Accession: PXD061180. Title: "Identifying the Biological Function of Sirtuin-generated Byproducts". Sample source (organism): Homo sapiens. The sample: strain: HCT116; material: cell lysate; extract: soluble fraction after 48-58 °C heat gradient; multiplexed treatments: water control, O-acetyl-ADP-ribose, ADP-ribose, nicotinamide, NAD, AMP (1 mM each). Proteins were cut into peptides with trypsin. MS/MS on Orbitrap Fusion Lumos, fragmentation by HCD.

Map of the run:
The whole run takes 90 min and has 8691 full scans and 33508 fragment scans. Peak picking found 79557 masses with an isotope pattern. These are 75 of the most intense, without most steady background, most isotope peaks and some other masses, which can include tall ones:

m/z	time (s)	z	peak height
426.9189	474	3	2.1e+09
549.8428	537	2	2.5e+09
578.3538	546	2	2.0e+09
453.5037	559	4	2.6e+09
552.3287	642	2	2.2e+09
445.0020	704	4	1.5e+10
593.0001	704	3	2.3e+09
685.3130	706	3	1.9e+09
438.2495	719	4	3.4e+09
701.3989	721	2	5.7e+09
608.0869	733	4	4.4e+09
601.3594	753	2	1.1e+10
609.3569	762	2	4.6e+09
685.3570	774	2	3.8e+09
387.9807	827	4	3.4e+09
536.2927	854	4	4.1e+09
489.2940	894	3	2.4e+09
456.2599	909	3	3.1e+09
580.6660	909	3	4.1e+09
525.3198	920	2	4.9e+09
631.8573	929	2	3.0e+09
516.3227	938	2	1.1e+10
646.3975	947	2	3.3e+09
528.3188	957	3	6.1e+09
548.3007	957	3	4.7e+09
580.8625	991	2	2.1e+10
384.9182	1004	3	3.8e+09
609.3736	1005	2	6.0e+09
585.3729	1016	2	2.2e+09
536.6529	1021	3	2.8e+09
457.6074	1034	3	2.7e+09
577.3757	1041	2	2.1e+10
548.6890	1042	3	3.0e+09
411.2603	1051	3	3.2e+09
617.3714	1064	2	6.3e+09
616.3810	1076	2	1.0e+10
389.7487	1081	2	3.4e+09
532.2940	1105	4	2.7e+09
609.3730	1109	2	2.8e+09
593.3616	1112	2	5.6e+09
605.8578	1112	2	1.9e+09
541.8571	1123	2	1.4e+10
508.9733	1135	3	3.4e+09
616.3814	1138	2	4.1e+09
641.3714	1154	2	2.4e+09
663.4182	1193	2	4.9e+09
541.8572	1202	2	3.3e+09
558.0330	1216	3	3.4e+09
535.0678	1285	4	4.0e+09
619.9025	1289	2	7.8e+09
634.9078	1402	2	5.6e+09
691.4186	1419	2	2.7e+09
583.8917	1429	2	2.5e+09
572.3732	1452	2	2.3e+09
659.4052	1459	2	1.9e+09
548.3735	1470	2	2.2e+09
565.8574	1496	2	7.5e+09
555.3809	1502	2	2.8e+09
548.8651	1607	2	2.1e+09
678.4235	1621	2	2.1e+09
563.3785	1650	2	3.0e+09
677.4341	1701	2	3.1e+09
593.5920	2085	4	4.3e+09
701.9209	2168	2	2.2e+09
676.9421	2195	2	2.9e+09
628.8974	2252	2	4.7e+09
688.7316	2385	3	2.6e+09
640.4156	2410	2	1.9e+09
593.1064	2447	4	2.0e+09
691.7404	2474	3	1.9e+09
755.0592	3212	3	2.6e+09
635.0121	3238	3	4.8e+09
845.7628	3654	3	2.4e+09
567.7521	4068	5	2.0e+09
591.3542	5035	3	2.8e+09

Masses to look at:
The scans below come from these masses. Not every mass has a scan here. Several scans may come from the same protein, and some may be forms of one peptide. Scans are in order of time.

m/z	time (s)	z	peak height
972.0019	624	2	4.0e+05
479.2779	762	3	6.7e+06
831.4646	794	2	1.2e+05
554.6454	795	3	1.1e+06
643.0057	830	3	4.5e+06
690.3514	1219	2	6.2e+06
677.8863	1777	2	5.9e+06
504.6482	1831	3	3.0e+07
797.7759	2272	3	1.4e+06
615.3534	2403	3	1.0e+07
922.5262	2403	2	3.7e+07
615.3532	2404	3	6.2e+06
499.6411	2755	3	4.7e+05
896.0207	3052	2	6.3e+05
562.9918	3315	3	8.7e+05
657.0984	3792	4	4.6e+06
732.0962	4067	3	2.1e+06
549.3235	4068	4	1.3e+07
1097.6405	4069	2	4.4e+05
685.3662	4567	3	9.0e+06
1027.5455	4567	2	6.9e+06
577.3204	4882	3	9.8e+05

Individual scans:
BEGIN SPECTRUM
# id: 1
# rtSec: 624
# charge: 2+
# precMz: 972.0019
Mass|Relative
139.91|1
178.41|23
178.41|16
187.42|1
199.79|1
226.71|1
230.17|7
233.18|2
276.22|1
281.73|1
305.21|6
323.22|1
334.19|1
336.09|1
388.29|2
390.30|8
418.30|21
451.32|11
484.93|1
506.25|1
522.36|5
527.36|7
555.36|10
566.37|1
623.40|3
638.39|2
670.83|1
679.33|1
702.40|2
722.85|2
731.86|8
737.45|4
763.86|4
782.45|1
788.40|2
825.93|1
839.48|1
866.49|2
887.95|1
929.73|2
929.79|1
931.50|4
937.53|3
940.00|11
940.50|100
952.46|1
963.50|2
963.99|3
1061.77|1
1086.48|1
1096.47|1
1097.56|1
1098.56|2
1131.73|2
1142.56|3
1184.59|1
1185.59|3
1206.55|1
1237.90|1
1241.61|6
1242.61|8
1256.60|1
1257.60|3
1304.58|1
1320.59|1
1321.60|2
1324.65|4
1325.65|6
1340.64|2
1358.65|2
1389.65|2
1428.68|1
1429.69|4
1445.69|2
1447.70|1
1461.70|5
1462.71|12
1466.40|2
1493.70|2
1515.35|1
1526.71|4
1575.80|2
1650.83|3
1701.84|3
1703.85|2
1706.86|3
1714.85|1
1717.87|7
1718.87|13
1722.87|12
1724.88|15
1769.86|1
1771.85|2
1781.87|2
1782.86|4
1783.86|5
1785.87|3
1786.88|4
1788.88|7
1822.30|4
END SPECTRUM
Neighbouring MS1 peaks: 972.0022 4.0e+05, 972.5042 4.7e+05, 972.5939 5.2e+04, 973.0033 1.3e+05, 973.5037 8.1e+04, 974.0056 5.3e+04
What each peak is:
cleaved tag 305.21
a_1 390.30
b_1 418.30
y_1 451.32
y_2 522.36
a_2 527.36
b_2 555.36
y_3 623.40
b_3-64 638.39
b_3 702.40
y_4 737.45
b_5-64 782.45
y_5 866.49
y_6 937.53
p-64(2+) 940.00
y_7 1097.56
b_8-64 1142.56
y_8 1184.59
b_8 1206.55
y_9 1241.61
y_9 M+1 1242.61
b_9-64 1256.60
b_9 1320.59
b_9 M+1 1321.60
y_10-64 1324.65
y_10-64 M+1 1325.65
b_11-64 1428.68
y_11-64 1461.70
Top hit: [+304.2071]-IHM[+15.9949]GSC[+57.0215]AENTAK[+304.2071] 99%
Source protein: Acetyl-CoA acetyltransferase, mitochondrial (ACAT1, P24752)

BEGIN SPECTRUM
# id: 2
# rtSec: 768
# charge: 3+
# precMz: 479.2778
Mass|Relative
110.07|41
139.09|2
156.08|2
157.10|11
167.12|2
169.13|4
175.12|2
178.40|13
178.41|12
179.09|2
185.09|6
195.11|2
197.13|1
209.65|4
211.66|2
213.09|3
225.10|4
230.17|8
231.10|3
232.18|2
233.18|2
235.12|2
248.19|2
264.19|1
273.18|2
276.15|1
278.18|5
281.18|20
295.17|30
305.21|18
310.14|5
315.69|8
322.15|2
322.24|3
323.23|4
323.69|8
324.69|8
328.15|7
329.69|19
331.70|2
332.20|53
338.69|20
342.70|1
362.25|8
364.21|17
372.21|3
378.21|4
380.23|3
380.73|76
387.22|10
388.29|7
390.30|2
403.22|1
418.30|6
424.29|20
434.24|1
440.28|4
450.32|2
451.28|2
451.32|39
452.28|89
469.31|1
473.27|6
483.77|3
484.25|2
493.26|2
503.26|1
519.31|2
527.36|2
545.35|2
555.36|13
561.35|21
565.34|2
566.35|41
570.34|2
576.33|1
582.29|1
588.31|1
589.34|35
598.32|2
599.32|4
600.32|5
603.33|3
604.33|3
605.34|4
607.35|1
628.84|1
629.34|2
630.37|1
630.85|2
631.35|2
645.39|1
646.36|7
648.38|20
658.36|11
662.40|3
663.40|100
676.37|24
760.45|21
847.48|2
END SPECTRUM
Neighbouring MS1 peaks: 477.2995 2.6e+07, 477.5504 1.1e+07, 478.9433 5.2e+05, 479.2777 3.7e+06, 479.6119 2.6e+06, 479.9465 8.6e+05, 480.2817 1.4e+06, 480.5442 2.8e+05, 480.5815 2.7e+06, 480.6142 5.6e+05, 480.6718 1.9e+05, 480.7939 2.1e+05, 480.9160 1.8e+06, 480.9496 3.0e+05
What each peak is:
imm(H) 110.07
internal SP-28 157.10
internal PP-28 167.12
internal SP 185.09
internal PP 195.11
internal PD 213.09
internal HS 225.10
b_2(2+) 295.17
cleaved tag 305.21
internal PPD 310.14
internal HSP 322.15
b_3-18(2+) 329.69
y_3(2+) 332.20
b_3(2+) 338.69
b_4-18(2+) 378.21
y_4(2+) 380.73
b_4(2+) 387.22
a_1 424.29
y_1 451.32
b_1 452.28
p-18(3+) 473.27
y_6-18(2+) 483.77
b_6-18(2+) 484.25
b_6(2+) 493.26
a_2 561.35
y_2 566.35
b_2 589.34
y_3-18 645.39
a_3 648.38
b_3-18 658.36
y_3 663.40
b_3 676.37
y_4 760.45
y_5 847.48
Top hit: [+304.2071]-FHSPPDK[+304.2071] 98%
Source protein: DNA repair protein XRCC1 (XRCC1, P18887)

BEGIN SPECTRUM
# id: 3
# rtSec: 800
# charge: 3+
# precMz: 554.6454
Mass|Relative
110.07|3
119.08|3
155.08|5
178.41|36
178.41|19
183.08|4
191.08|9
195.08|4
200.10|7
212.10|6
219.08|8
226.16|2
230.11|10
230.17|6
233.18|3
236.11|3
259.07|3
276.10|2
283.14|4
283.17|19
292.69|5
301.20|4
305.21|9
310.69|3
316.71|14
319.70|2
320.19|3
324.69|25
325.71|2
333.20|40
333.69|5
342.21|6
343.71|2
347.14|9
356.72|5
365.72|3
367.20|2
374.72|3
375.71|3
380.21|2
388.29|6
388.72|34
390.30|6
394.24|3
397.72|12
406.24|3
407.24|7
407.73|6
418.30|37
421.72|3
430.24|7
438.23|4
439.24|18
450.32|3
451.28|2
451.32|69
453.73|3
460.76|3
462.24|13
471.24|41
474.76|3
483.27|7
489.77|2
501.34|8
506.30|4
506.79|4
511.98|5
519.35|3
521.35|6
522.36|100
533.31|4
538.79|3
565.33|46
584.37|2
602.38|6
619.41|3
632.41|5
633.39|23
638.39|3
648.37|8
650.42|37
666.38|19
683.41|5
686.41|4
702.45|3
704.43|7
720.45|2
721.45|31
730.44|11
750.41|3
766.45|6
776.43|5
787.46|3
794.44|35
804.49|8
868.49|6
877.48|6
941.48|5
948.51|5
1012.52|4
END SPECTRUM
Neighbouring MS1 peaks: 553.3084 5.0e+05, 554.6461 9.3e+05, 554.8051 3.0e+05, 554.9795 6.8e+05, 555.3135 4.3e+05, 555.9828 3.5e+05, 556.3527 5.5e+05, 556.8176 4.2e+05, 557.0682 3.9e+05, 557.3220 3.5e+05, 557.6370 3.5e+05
What each peak is:
internal M[+15.9949]A-28 191.08
internal AQ 200.10
internal TQ-18 212.10
internal M[+15.9949]A 219.08
y_1(2+) 226.16
internal TQ 230.11
internal QM[+15.9949] 276.10
cleaved tag 305.21
y_3(2+) 325.71
internal QM[+15.9949]A 347.14
a_1 390.30
b_1 418.30
y_1 451.32
b_2-64 501.34
y_2 522.36
p-64(3+) 533.31
b_2 565.33
b_3-64 602.38
y_3-18 632.41
y_3-17 633.39
a_3 638.39
b_3-18 648.37
y_3 650.42
b_3 666.38
y_4-17 704.43
y_4 721.45
b_4-64 730.44
a_4 766.45
b_4-18 776.43
b_4 794.44
y_5-64 804.49
y_5 868.49
b_5-64 877.48
b_5 941.48
b_6-64 948.51
b_6 1012.52
Top hit: [+304.2071]-LM[+15.9949]TQM[+15.9949]AQAK[+304.2071] 99%
Source protein: Tripartite motif-containing protein 44 (TRIM44, Q96DX7)

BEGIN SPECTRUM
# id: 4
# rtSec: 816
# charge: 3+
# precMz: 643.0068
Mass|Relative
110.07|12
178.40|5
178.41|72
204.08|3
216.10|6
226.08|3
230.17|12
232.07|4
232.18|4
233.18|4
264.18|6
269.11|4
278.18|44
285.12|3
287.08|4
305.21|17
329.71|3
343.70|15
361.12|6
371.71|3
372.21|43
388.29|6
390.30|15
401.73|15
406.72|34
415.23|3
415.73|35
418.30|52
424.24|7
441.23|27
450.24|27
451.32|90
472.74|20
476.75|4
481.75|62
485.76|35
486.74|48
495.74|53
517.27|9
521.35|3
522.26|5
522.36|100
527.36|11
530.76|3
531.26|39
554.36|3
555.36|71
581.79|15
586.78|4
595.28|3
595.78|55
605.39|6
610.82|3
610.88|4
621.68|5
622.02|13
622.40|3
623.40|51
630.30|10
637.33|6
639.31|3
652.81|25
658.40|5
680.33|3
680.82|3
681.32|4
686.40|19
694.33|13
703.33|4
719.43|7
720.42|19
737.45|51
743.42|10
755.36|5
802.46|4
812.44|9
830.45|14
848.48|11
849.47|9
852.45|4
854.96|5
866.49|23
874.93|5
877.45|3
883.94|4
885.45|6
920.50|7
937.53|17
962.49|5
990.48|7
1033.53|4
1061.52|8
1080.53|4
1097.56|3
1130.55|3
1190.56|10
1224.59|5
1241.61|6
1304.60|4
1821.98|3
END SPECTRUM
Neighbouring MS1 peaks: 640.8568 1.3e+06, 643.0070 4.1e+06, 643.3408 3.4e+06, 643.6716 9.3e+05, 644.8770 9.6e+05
Relative to scan 1, the neutral mass is about 15.99 Da lighter. Recurring here: that scan's y_1, y_2, y_3, y_4, y_5, y_6, y_7 and y_9. Shifted by that mass: that scan's b_3 to 686.40, b_8 to 1190.56, b_9 to 1304.60.
What each peak is:
imm(H) 110.07
internal C[+57.0215]A-28 204.08
internal NT 216.10
internal C[+57.0215]A 232.07
internal HM 269.11
b_2(2+) 278.18
cleaved tag 305.21
b_3(2+) 343.70
internal C[+57.0215]AE 361.12
b_4(2+) 372.21
a_1 390.30
b_5-18(2+) 406.72
b_5(2+) 415.73
b_1 418.30
y_1 451.32
b_6-18(2+) 486.74
b_6(2+) 495.74
b_7-18(2+) 522.26
y_2 522.36
a_2 527.36
b_7(2+) 531.26
b_2 555.36
b_8-18(2+) 586.78
b_8(2+) 595.78
y_3-18 605.39
y_3 623.40
p-17(3+) 637.33
b_9(2+) 652.81
a_3 658.40
b_3 686.40
b_10-18(2+) 694.33
b_10(2+) 703.33
y_4-18 719.43
y_4-17 720.42
y_4 737.45
b_4 743.42
y_11(2+) 755.36
a_5 802.46
b_5-18 812.44
b_5 830.45
y_5-18 848.48
y_5-17 849.47
y_5 866.49
y_6-17 920.50
y_6 937.53
a_6 962.49
b_6 990.48
a_7 1033.53
b_7 1061.52
y_7-17 1080.53
y_7 1097.56
b_8 1190.56
y_9-17 1224.59
y_9 1241.61
b_9 1304.60
Top hit: [+304.2071]-IHMGSC[+57.0215]AENTAK[+304.2071] 99%
Source protein: Acetyl-CoA acetyltransferase, mitochondrial (ACAT1, P24752)

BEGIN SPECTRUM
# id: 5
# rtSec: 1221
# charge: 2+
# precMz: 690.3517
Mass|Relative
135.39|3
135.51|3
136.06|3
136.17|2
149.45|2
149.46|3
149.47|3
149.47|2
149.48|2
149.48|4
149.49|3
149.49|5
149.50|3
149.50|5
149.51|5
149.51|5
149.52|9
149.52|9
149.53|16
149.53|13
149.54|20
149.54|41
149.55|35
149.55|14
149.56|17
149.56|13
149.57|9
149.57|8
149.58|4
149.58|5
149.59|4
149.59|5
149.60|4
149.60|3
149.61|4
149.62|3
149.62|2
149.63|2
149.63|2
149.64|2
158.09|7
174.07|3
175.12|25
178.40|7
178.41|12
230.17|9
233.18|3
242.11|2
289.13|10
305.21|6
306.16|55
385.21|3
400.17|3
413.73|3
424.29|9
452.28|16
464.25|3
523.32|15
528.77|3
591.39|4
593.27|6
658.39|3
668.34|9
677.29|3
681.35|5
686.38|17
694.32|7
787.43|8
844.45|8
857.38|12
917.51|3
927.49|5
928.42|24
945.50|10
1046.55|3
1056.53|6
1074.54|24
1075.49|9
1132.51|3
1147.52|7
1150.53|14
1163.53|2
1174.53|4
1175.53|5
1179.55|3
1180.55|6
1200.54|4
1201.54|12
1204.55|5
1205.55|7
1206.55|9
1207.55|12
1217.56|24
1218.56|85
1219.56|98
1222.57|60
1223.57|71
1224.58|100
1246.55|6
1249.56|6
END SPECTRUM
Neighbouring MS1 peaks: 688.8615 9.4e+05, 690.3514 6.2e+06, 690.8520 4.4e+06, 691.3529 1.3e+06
What each peak is:
y_1-17 158.09
y_1 175.12
y_2-17 289.13
cleaved tag 305.21
y_2 306.16
a_1 424.29
b_1 452.28
b_2 523.32
y_5 593.27
a_3 658.39
y_6-17 677.29
p-18(2+) 681.35
b_3 686.38
y_6 694.32
b_4 787.43
b_5 844.45
y_7 857.38
a_6 917.51
b_6-18 927.49
y_8 928.42
b_6 945.50
a_7 1046.55
b_7-18 1056.53
b_7 1074.54
Top hit: [+304.2071]-FAYTGTEMR 99%
Source protein: Lys-63-specific deubiquitinase BRCC36 (BRCC3, P46736)

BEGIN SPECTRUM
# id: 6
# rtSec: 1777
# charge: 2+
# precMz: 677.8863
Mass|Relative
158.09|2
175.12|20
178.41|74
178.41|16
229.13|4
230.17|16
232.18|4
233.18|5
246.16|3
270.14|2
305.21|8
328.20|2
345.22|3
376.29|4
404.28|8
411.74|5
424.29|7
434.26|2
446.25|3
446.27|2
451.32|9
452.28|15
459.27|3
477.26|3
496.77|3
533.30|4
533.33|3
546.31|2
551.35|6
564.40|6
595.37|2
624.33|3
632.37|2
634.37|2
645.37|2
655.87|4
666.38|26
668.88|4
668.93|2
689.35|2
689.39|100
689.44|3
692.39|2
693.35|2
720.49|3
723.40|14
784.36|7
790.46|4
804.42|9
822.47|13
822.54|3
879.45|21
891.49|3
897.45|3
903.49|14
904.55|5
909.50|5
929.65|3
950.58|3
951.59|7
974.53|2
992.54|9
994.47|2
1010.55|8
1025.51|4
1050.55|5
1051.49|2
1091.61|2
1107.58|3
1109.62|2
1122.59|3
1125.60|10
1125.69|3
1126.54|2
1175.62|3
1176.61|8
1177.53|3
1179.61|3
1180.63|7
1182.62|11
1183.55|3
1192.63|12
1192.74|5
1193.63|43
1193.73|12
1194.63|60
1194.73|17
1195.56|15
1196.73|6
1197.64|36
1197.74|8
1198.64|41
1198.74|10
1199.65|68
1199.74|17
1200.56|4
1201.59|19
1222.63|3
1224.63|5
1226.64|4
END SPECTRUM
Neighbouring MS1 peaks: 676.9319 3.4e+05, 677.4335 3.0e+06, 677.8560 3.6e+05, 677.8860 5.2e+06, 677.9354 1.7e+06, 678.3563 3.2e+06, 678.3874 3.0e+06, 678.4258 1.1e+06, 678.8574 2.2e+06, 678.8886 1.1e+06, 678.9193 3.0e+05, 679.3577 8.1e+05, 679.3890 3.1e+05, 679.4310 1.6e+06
What each peak is:
y_1-17 158.09
y_1 175.12
y_2-17 229.13
y_2 246.16
cleaved tag 305.21
y_3-17 328.20
y_3 345.22
a_1 424.29
y_4 446.27
b_1 452.28
y_5 533.30
b_2 551.35
y_6 632.37
b_3 666.38
p-18(2+) 668.88
y_7 689.39
b_4 723.40
y_8 804.42
b_5 822.47
b_6-18 891.49
y_9 903.49
b_6 909.50
b_7-18 992.54
b_7 1010.55
b_8-18 1091.61
b_8 1109.62
Top hit: [+304.2071]-FVDGVSTVAR 99%
Source protein: Structural maintenance of chromosomes protein 2 (SMC2, O95347)

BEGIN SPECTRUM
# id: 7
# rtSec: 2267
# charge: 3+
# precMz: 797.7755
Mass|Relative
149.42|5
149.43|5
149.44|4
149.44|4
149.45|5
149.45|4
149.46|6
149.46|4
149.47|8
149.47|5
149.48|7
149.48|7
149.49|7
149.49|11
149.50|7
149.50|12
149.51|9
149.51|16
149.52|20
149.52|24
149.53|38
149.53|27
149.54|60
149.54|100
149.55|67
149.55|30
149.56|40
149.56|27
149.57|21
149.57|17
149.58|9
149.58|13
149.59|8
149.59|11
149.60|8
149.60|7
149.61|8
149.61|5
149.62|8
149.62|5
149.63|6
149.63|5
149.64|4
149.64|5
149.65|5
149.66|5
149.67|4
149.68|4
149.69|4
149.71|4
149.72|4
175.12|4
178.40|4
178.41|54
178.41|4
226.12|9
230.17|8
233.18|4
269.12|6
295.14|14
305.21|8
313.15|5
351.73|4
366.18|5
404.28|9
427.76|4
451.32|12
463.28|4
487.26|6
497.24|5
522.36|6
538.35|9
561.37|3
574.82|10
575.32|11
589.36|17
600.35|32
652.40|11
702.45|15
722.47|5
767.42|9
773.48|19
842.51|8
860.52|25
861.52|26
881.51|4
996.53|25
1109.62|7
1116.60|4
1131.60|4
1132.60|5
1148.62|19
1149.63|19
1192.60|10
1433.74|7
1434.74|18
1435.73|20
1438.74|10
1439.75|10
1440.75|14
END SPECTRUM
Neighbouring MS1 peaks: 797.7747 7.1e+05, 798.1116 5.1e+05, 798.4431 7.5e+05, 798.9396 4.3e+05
What each peak is:
cleaved tag 305.21
y_1 451.32
y_2 538.35
a_3 561.37
y_8(2+) 574.82
y_8(2+) M+1 575.32
b_3 589.36
y_3 652.40
b_4 702.45
y_4 767.42
b_5 773.48
b_6-18 842.51
b_6 860.52
b_6 M+1 861.52
y_8-17 1131.60
y_8-17 M+1 1132.60
y_8 1148.62
y_8 M+1 1149.63
Top hit: [+304.2071]-NGILASPQSAPGNLDNSK[+304.2071] 90%
Source protein: Isoform 3 of Sodium bicarbonate cotransporter 3 (SLC4A7, Q9Y6M7-3) (or a close relative)

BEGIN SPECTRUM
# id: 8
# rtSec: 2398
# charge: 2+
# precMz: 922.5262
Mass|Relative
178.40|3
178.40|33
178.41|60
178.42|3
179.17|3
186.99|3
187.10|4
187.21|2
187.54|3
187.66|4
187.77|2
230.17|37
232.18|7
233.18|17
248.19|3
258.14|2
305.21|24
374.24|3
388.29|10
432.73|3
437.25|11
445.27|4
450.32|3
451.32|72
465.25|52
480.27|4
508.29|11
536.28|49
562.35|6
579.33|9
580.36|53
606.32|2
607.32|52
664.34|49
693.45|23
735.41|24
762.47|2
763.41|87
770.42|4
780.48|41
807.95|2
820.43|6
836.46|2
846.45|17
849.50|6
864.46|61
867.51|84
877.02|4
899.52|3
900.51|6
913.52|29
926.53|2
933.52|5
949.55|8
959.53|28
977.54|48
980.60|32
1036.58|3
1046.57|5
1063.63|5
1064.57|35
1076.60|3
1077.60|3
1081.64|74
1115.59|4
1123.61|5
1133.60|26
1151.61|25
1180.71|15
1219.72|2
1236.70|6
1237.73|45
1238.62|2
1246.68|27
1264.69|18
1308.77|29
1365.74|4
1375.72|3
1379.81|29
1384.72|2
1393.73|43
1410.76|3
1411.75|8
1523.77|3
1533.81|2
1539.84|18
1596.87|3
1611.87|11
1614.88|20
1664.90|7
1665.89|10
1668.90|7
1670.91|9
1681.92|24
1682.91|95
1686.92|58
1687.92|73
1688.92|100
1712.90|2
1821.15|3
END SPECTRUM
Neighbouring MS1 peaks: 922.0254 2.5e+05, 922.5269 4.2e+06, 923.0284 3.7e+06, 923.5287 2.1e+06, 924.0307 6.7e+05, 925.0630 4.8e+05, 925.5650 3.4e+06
What each peak is:
internal GVT 258.14
cleaved tag 305.21
a_1 437.25
y_1 451.32
b_1 465.25
a_2 508.29
b_2 536.28
y_2-18 562.35
a_3 579.33
y_2 580.36
b_3 607.32
b_4 664.34
y_3 693.45
a_5 735.41
y_4-18 762.47
b_5 763.41
y_4 780.48
a_6 836.46
b_6-18 846.45
y_5-18 849.50
b_6 864.46
y_5 867.51
p-18(2+) 913.52
a_7 949.55
b_7-18 959.53
b_7 977.54
y_6 980.60
a_8 1036.58
b_8-18 1046.57
y_7-18 1063.63
b_8 1064.57
y_7 1081.64
a_9 1123.61
b_9-18 1133.60
b_9 1151.61
y_8 1180.71
y_9-18 1219.72
a_10 1236.70
y_9 1237.73
b_10-18 1246.68
b_10 1264.69
y_10 1308.77
a_11 1365.74
b_11-18 1375.72
y_11 1379.81
b_11 1393.73
Top hit: [+304.2071]-C[+57.0215]AAGVTISSIEK[+304.2071] 99%
Source protein: Pyrroline-5-carboxylate reductase 1, mitochondrial (PYCR1, P32322)

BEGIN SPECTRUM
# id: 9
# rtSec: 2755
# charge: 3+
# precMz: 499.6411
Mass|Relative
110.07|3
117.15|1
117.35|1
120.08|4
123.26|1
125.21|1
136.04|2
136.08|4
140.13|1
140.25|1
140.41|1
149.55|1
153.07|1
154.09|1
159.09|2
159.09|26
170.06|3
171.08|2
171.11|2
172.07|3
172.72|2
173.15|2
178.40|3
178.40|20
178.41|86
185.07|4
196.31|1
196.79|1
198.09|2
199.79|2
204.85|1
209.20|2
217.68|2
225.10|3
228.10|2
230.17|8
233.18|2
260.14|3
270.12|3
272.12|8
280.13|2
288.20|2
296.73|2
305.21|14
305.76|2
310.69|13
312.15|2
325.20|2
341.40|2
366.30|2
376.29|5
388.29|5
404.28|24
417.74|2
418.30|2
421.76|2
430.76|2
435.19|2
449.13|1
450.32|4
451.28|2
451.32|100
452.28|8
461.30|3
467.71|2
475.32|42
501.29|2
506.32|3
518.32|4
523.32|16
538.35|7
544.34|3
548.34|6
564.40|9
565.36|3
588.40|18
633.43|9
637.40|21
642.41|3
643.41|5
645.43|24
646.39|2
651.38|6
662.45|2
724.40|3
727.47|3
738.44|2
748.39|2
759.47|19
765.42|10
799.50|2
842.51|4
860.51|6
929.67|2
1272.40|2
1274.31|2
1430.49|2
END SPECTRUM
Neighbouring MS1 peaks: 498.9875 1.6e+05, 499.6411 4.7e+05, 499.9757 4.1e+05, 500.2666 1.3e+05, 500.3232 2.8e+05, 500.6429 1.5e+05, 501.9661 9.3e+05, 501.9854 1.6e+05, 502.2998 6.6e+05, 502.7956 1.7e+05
What each peak is:
imm(W) 159.09
internal LG 171.11
internal GN 172.07
cleaved tag 305.21
y_2-17(2+) 310.69
a_1 376.29
b_1 404.28
y_4-18(2+) 417.74
y_1 451.32
b_2 475.32
b_3 588.40
y_2 637.40
b_4 645.43
y_3 738.44
b_5 759.47
b_6-18 842.51
b_6 860.51
Top hit: [+304.2071]-VALGNTWK[+304.2071] 99%
Source protein: Structural maintenance of chromosomes protein 2 (SMC2, O95347)

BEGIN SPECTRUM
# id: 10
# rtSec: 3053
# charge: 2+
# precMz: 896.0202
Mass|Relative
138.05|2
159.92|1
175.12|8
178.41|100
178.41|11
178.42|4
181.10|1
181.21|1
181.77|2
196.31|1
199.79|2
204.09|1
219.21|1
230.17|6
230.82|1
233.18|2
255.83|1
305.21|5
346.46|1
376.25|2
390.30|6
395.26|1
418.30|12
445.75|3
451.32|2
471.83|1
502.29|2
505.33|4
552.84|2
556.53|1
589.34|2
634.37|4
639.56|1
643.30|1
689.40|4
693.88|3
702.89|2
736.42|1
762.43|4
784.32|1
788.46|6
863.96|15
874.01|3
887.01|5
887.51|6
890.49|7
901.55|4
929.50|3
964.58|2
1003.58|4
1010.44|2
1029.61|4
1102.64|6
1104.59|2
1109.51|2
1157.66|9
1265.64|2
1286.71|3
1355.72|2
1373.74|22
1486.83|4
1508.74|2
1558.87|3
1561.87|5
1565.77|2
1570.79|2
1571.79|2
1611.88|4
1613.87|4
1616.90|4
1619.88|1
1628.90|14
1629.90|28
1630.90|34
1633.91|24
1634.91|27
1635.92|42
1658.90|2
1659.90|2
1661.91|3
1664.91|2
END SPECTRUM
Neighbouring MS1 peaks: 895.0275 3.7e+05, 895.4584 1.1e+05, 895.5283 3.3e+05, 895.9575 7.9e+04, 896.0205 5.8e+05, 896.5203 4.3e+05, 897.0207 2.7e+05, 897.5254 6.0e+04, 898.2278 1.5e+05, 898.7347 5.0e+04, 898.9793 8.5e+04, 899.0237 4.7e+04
What each peak is:
y_1 175.12
cleaved tag 305.21
a_1 390.30
b_1 418.30
b_2 505.33
b_3 634.37
y_6 689.40
b_4 762.43
y_7 788.46
p-18(2+) 887.01
p-17(2+) 887.51
b_5 890.49
y_8 901.55
b_6 1003.58
y_9 1029.61
b_7 1102.64
y_10 1157.66
y_11 1286.71
y_12-18 1355.72
y_12 1373.74
Top hit: [+304.2071]-LSEQQIVSNTLVR 99%
Source protein: Eukaryotic translation initiation factor 4 gamma 1 (EIF4G1, Q04637)

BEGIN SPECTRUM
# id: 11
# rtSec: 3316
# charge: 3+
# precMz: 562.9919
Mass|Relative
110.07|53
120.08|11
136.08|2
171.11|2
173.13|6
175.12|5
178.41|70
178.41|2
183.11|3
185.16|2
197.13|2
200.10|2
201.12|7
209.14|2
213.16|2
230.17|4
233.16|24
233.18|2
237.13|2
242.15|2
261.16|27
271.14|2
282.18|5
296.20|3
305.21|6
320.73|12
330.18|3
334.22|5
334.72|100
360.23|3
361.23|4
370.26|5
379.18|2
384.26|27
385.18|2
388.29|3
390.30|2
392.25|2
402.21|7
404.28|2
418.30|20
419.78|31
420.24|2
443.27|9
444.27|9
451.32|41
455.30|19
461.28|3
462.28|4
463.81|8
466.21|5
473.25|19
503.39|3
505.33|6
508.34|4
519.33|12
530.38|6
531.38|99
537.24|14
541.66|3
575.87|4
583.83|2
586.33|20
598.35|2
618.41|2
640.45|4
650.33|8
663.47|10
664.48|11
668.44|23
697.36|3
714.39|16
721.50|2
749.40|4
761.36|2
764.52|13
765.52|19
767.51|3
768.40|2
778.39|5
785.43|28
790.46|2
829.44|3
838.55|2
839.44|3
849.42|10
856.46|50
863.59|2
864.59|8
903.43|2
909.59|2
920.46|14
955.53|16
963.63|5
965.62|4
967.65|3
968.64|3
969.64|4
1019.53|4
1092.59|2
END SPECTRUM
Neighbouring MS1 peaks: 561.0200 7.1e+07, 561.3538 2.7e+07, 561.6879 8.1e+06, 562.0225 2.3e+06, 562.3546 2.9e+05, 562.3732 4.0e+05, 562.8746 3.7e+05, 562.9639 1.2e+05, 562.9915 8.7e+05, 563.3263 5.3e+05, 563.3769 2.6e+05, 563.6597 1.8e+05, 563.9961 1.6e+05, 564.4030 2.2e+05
What each peak is:
imm(H) 110.07
internal VA 171.11
y_1 175.12
internal AQ 200.10
internal HV-28 209.14
internal HV 237.13
internal QI 242.15
internal AAQ 271.14
cleaved tag 305.21
b_3(2+) 334.72
y_3 379.18
b_4(2+) 384.26
a_1 390.30
y_4-64 402.21
b_1 418.30
b_5(2+) 419.78
b_6(2+) 455.30
y_4 466.21
y_5-64 473.25
a_2 503.39
b_7(2+) 519.33
b_2 531.38
y_5 537.24
p-64(3+) 541.66
b_8(2+) 575.87
y_6-64 586.33
a_3 640.45
y_6 650.33
b_3 668.44
y_7-64 714.39
y_7-17 761.36
b_4 767.51
y_7 778.39
y_8-64 785.43
b_5 838.55
y_8 849.42
y_9-64 856.46
y_9-17 903.43
b_6 909.59
y_9 920.46
y_10-64 955.53
y_10 1019.53
y_11-64 1092.59
Top hit: [+304.2071]-LLHVAAQIASGM[+15.9949]R 99%
Source protein: Epithelial discoidin domain-containing receptor 1 (DDR1, Q08345)

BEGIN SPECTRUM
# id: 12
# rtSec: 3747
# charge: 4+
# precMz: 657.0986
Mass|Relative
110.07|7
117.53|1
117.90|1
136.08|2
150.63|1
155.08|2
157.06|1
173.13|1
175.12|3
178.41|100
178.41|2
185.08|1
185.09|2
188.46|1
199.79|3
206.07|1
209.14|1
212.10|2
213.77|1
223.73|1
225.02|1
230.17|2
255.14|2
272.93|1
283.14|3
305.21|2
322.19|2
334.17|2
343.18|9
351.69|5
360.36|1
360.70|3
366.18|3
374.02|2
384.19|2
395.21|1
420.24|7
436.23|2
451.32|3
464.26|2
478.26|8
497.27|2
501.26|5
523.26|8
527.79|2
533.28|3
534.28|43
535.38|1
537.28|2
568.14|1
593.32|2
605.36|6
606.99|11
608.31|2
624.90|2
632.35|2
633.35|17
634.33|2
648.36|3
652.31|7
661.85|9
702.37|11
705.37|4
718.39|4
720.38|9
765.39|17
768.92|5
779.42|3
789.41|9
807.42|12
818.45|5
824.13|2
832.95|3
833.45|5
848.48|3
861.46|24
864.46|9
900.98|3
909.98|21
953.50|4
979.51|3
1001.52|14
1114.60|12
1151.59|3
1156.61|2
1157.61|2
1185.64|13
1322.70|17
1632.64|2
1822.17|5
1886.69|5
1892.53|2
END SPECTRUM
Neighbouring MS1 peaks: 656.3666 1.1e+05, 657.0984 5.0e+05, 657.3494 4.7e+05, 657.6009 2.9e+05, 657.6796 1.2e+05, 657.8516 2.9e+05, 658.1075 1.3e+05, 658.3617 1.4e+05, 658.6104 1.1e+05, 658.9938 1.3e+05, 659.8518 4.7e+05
What each peak is:
imm(H) 110.07
internal PG 155.08
y_1 175.12
internal SP 185.09
internal PGG 212.10
internal PGGA 283.14
cleaved tag 305.21
y_2 322.19
internal PGGAT 384.19
b_1 420.24
y_4 436.23
internal PGGATI 497.27
y_9(2+) 501.26
y_5 523.26
b_2 534.28
y_11(2+) 593.32
a_3 605.36
y_18(3+) 606.99
b_3 633.35
y_6 652.31
y_12(2+) 661.85
b_4-18 702.37
y_13(2+) 718.39
b_4 720.38
y_7 765.39
y_14(2+) 768.92
a_5 779.42
b_5-18 789.41
b_5 807.42
y_16(2+) 832.95
y_16(2+) M+1 833.45
y_17(2+) 861.46
y_8 864.46
y_18-18(2+) 900.98
y_18(2+) 909.98
y_19(2+) 953.50
y_9 1001.52
y_10 1114.60
y_11 1185.64
y_12 1322.70
Top hit: [+304.2071]-DNVSSPGGATIHALHVLESGGFR 99%
Source protein: Pyrroline-5-carboxylate reductase 1, mitochondrial (PYCR1, P32322)

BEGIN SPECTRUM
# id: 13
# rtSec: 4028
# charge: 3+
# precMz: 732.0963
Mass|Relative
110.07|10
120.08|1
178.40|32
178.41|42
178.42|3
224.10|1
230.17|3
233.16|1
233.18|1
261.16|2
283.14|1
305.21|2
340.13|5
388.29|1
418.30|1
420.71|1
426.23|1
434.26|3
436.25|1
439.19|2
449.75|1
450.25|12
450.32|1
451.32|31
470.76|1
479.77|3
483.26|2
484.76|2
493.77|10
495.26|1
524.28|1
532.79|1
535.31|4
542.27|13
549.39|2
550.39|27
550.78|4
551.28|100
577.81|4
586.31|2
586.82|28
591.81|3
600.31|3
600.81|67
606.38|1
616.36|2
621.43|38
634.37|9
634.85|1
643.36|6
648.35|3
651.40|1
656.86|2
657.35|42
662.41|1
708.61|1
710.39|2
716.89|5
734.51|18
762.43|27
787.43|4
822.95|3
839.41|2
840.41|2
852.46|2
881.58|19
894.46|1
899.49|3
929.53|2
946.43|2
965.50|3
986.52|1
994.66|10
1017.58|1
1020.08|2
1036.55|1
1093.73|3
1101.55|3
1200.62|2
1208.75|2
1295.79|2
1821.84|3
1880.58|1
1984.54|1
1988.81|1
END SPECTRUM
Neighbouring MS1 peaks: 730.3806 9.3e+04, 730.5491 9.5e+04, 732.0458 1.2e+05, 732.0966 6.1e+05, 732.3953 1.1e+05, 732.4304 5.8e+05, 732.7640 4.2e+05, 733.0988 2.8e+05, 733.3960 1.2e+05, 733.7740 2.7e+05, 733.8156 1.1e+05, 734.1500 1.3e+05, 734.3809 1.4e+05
What each peak is:
imm(H) 110.07
imm(F) 120.08
internal LF-28 233.16
internal LF 261.16
cleaved tag 305.21
internal HSD 340.13
b_1 434.26
internal HSDV 439.19
b_5(2+) 450.25
y_1 451.32
b_6-18(2+) 484.76
b_6(2+) 493.77
b_2 535.31
b_7-18(2+) 542.27
y_2 550.39
b_7(2+) 551.28
b_8-18(2+) 591.81
b_8(2+) 600.81
a_3 606.38
b_3-18 616.36
y_3 621.43
b_3 634.37
b_9-18(2+) 648.35
b_9(2+) 657.35
y_4 734.51
b_4 762.43
b_11(2+) 787.43
b_12(2+) 822.95
y_5 881.58
b_5 899.49
b_6 986.52
y_6 994.66
y_7 1093.73
b_7 1101.55
b_8 1200.62
y_8 1208.75
y_9 1295.79
Top hit: [+304.2071]-ETVQHSDVLFLAVK[+304.2071] 99%
Source protein: Pyrroline-5-carboxylate reductase 1, mitochondrial (PYCR1, P32322)

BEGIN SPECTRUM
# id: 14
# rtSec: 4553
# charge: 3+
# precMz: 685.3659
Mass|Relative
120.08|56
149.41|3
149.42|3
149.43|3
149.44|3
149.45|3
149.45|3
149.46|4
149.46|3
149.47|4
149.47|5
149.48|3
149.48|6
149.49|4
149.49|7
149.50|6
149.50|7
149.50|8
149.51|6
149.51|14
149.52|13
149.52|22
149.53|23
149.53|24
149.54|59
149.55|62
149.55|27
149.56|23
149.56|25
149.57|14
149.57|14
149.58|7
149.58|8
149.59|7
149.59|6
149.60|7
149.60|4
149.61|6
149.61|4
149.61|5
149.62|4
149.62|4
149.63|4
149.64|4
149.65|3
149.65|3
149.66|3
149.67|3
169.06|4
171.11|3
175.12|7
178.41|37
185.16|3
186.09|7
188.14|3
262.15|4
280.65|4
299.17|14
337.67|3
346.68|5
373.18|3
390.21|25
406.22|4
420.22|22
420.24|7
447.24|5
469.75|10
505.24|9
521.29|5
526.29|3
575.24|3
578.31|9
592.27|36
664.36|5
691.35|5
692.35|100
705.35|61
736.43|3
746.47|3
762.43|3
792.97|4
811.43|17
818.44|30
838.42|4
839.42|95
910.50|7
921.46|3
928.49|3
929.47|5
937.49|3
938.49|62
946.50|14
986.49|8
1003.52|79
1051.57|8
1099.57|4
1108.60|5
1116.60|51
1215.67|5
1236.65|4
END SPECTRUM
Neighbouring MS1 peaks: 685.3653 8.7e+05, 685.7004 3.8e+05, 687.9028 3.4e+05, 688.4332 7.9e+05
What each peak is:
imm(F) 120.08
internal IG 171.11
y_1 175.12
internal GQ 186.09
y_2 262.15
internal IGQ 299.17
y_3-17 373.18
y_3 390.21
b_1 420.24
y_4 505.24
b_2 521.29
y_5-17 575.24
b_3 578.31
y_5 592.27
a_4 664.36
b_4 692.35
y_6 705.35
a_5 811.43
y_7 818.44
b_5 839.42
a_6 910.50
b_6-17 921.46
y_8-18 928.49
y_8-17 929.47
b_6 938.49
y_8 946.50
y_9-17 986.49
y_9 1003.52
b_7 1051.57
y_10-17 1099.57
b_8 1108.60
y_10 1116.60
y_11 1215.67
b_9 1236.65
Top hit: [+304.2071]-DTGNFVIGQILSDQSR 99%
Source protein: DNA polymerase alpha catalytic subunit (POLA1, P09884)

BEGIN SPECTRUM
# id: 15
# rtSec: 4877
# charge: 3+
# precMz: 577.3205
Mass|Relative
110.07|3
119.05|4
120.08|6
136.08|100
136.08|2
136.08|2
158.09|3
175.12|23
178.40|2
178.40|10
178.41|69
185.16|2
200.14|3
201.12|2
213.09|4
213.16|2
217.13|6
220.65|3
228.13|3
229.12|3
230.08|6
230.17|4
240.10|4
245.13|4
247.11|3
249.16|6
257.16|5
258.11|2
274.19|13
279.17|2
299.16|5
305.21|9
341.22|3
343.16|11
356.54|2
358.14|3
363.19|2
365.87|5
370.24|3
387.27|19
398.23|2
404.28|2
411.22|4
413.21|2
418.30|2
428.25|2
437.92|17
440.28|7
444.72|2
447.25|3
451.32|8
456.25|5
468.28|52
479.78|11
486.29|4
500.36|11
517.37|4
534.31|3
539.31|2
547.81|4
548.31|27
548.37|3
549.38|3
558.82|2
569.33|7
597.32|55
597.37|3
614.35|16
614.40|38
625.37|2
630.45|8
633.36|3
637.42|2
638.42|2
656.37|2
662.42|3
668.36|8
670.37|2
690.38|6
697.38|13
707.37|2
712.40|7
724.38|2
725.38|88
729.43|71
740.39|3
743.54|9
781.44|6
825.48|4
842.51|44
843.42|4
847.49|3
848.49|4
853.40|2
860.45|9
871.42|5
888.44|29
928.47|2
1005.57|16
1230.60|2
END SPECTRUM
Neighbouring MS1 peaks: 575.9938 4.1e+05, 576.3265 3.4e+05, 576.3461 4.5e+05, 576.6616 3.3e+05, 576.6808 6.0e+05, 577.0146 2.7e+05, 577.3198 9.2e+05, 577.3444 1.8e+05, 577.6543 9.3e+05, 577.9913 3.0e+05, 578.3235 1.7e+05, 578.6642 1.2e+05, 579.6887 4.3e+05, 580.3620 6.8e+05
What each peak is:
imm(Y) 136.08
y_1-17 158.09
y_1 175.12
internal LV-28 185.16
internal NL-28 200.14
internal LD-28 201.12
internal LV 213.16
internal NL 228.13
internal LD 229.12
internal DN 230.08
internal EQ-18 240.10
y_2-17 257.16
internal EQ 258.11
y_2 274.19
cleaved tag 305.21
internal NLL 341.22
internal LDN 343.16
y_3-17 370.24
y_3 387.27
a_1 440.28
internal LDNL 456.25
b_1 468.28
y_4 500.36
a_2 569.33
b_2 597.32
y_5-17 597.37
y_5 614.40
a_3 697.38
b_3-18 707.37
y_6-17 712.40
b_3 725.38
y_6 729.43
y_7-17 825.48
y_7 842.51
a_4 860.45
b_4-17 871.42
b_4 888.44
y_8 1005.57
b_7 1230.60
Top hit: [+304.2071]-YEQYLDNLLVR 99%
Source protein: Phosphatidylinositol 4,5-bisphosphate 3-kinase catalytic subunit alpha isoform (PIK3CA, P42336)

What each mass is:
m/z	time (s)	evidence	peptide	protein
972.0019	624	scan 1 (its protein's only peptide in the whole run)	[+304.2071]-IHM[+15.9949]GSC[+57.0215]AENTAK[+304.2071]	ACAT1 (rests on one peptide)
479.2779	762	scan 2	[+304.2071]-FHSPPDK[+304.2071]	XRCC1
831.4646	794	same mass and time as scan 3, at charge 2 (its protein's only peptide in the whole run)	[+304.2071]-LM[+15.9949]TQM[+15.9949]AQAK[+304.2071]	TRIM44 (rests on one peptide)
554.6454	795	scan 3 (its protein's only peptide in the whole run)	[+304.2071]-LM[+15.9949]TQM[+15.9949]AQAK[+304.2071]	TRIM44 (rests on one peptide)
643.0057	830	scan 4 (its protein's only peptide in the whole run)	[+304.2071]-IHMGSC[+57.0215]AENTAK[+304.2071]	ACAT1 (rests on one peptide)
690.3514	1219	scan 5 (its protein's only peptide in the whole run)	[+304.2071]-FAYTGTEMR	BRCC3 (rests on one peptide)
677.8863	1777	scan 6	[+304.2071]-FVDGVSTVAR	SMC2
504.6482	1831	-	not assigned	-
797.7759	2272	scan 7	[+304.2071]-NGILASPQSAPGNLDNSK[+304.2071]	SLC4A7 (or a close relative)
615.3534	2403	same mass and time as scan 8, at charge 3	[+304.2071]-C[+57.0215]AAGVTISSIEK[+304.2071]	PYCR1
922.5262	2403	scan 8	[+304.2071]-C[+57.0215]AAGVTISSIEK[+304.2071]	PYCR1
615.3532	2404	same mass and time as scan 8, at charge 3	[+304.2071]-C[+57.0215]AAGVTISSIEK[+304.2071]	PYCR1
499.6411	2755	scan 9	[+304.2071]-VALGNTWK[+304.2071]	SMC2
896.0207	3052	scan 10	[+304.2071]-LSEQQIVSNTLVR	EIF4G1
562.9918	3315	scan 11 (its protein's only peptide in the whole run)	[+304.2071]-LLHVAAQIASGM[+15.9949]R	DDR1 (rests on one peptide)
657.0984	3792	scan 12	[+304.2071]-DNVSSPGGATIHALHVLESGGFR	PYCR1
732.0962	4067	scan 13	[+304.2071]-ETVQHSDVLFLAVK[+304.2071]	PYCR1
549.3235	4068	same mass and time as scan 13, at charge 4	[+304.2071]-ETVQHSDVLFLAVK[+304.2071]	PYCR1
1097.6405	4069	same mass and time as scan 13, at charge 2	[+304.2071]-ETVQHSDVLFLAVK[+304.2071]	PYCR1
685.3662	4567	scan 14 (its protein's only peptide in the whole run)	[+304.2071]-DTGNFVIGQILSDQSR	POLA1 (rests on one peptide)
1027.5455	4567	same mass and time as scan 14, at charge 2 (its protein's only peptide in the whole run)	[+304.2071]-DTGNFVIGQILSDQSR	POLA1 (rests on one peptide)
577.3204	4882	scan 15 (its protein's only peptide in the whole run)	[+304.2071]-YEQYLDNLLVR	PIK3CA (rests on one peptide)

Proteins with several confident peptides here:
- Scans 6 and 9: 2 peptides of Structural maintenance of chromosomes protein 2 (SMC2, O95347). These scans cover residues 1072-1079 and 1161-1170 of its 1197 residues.
- Scans 8, 12 and 13: 3 peptides of Pyrroline-5-carboxylate reductase 1, mitochondrial (PYCR1, P32322). These scans cover residues 58-71, 95-106 and 229-251 of its 319 residues.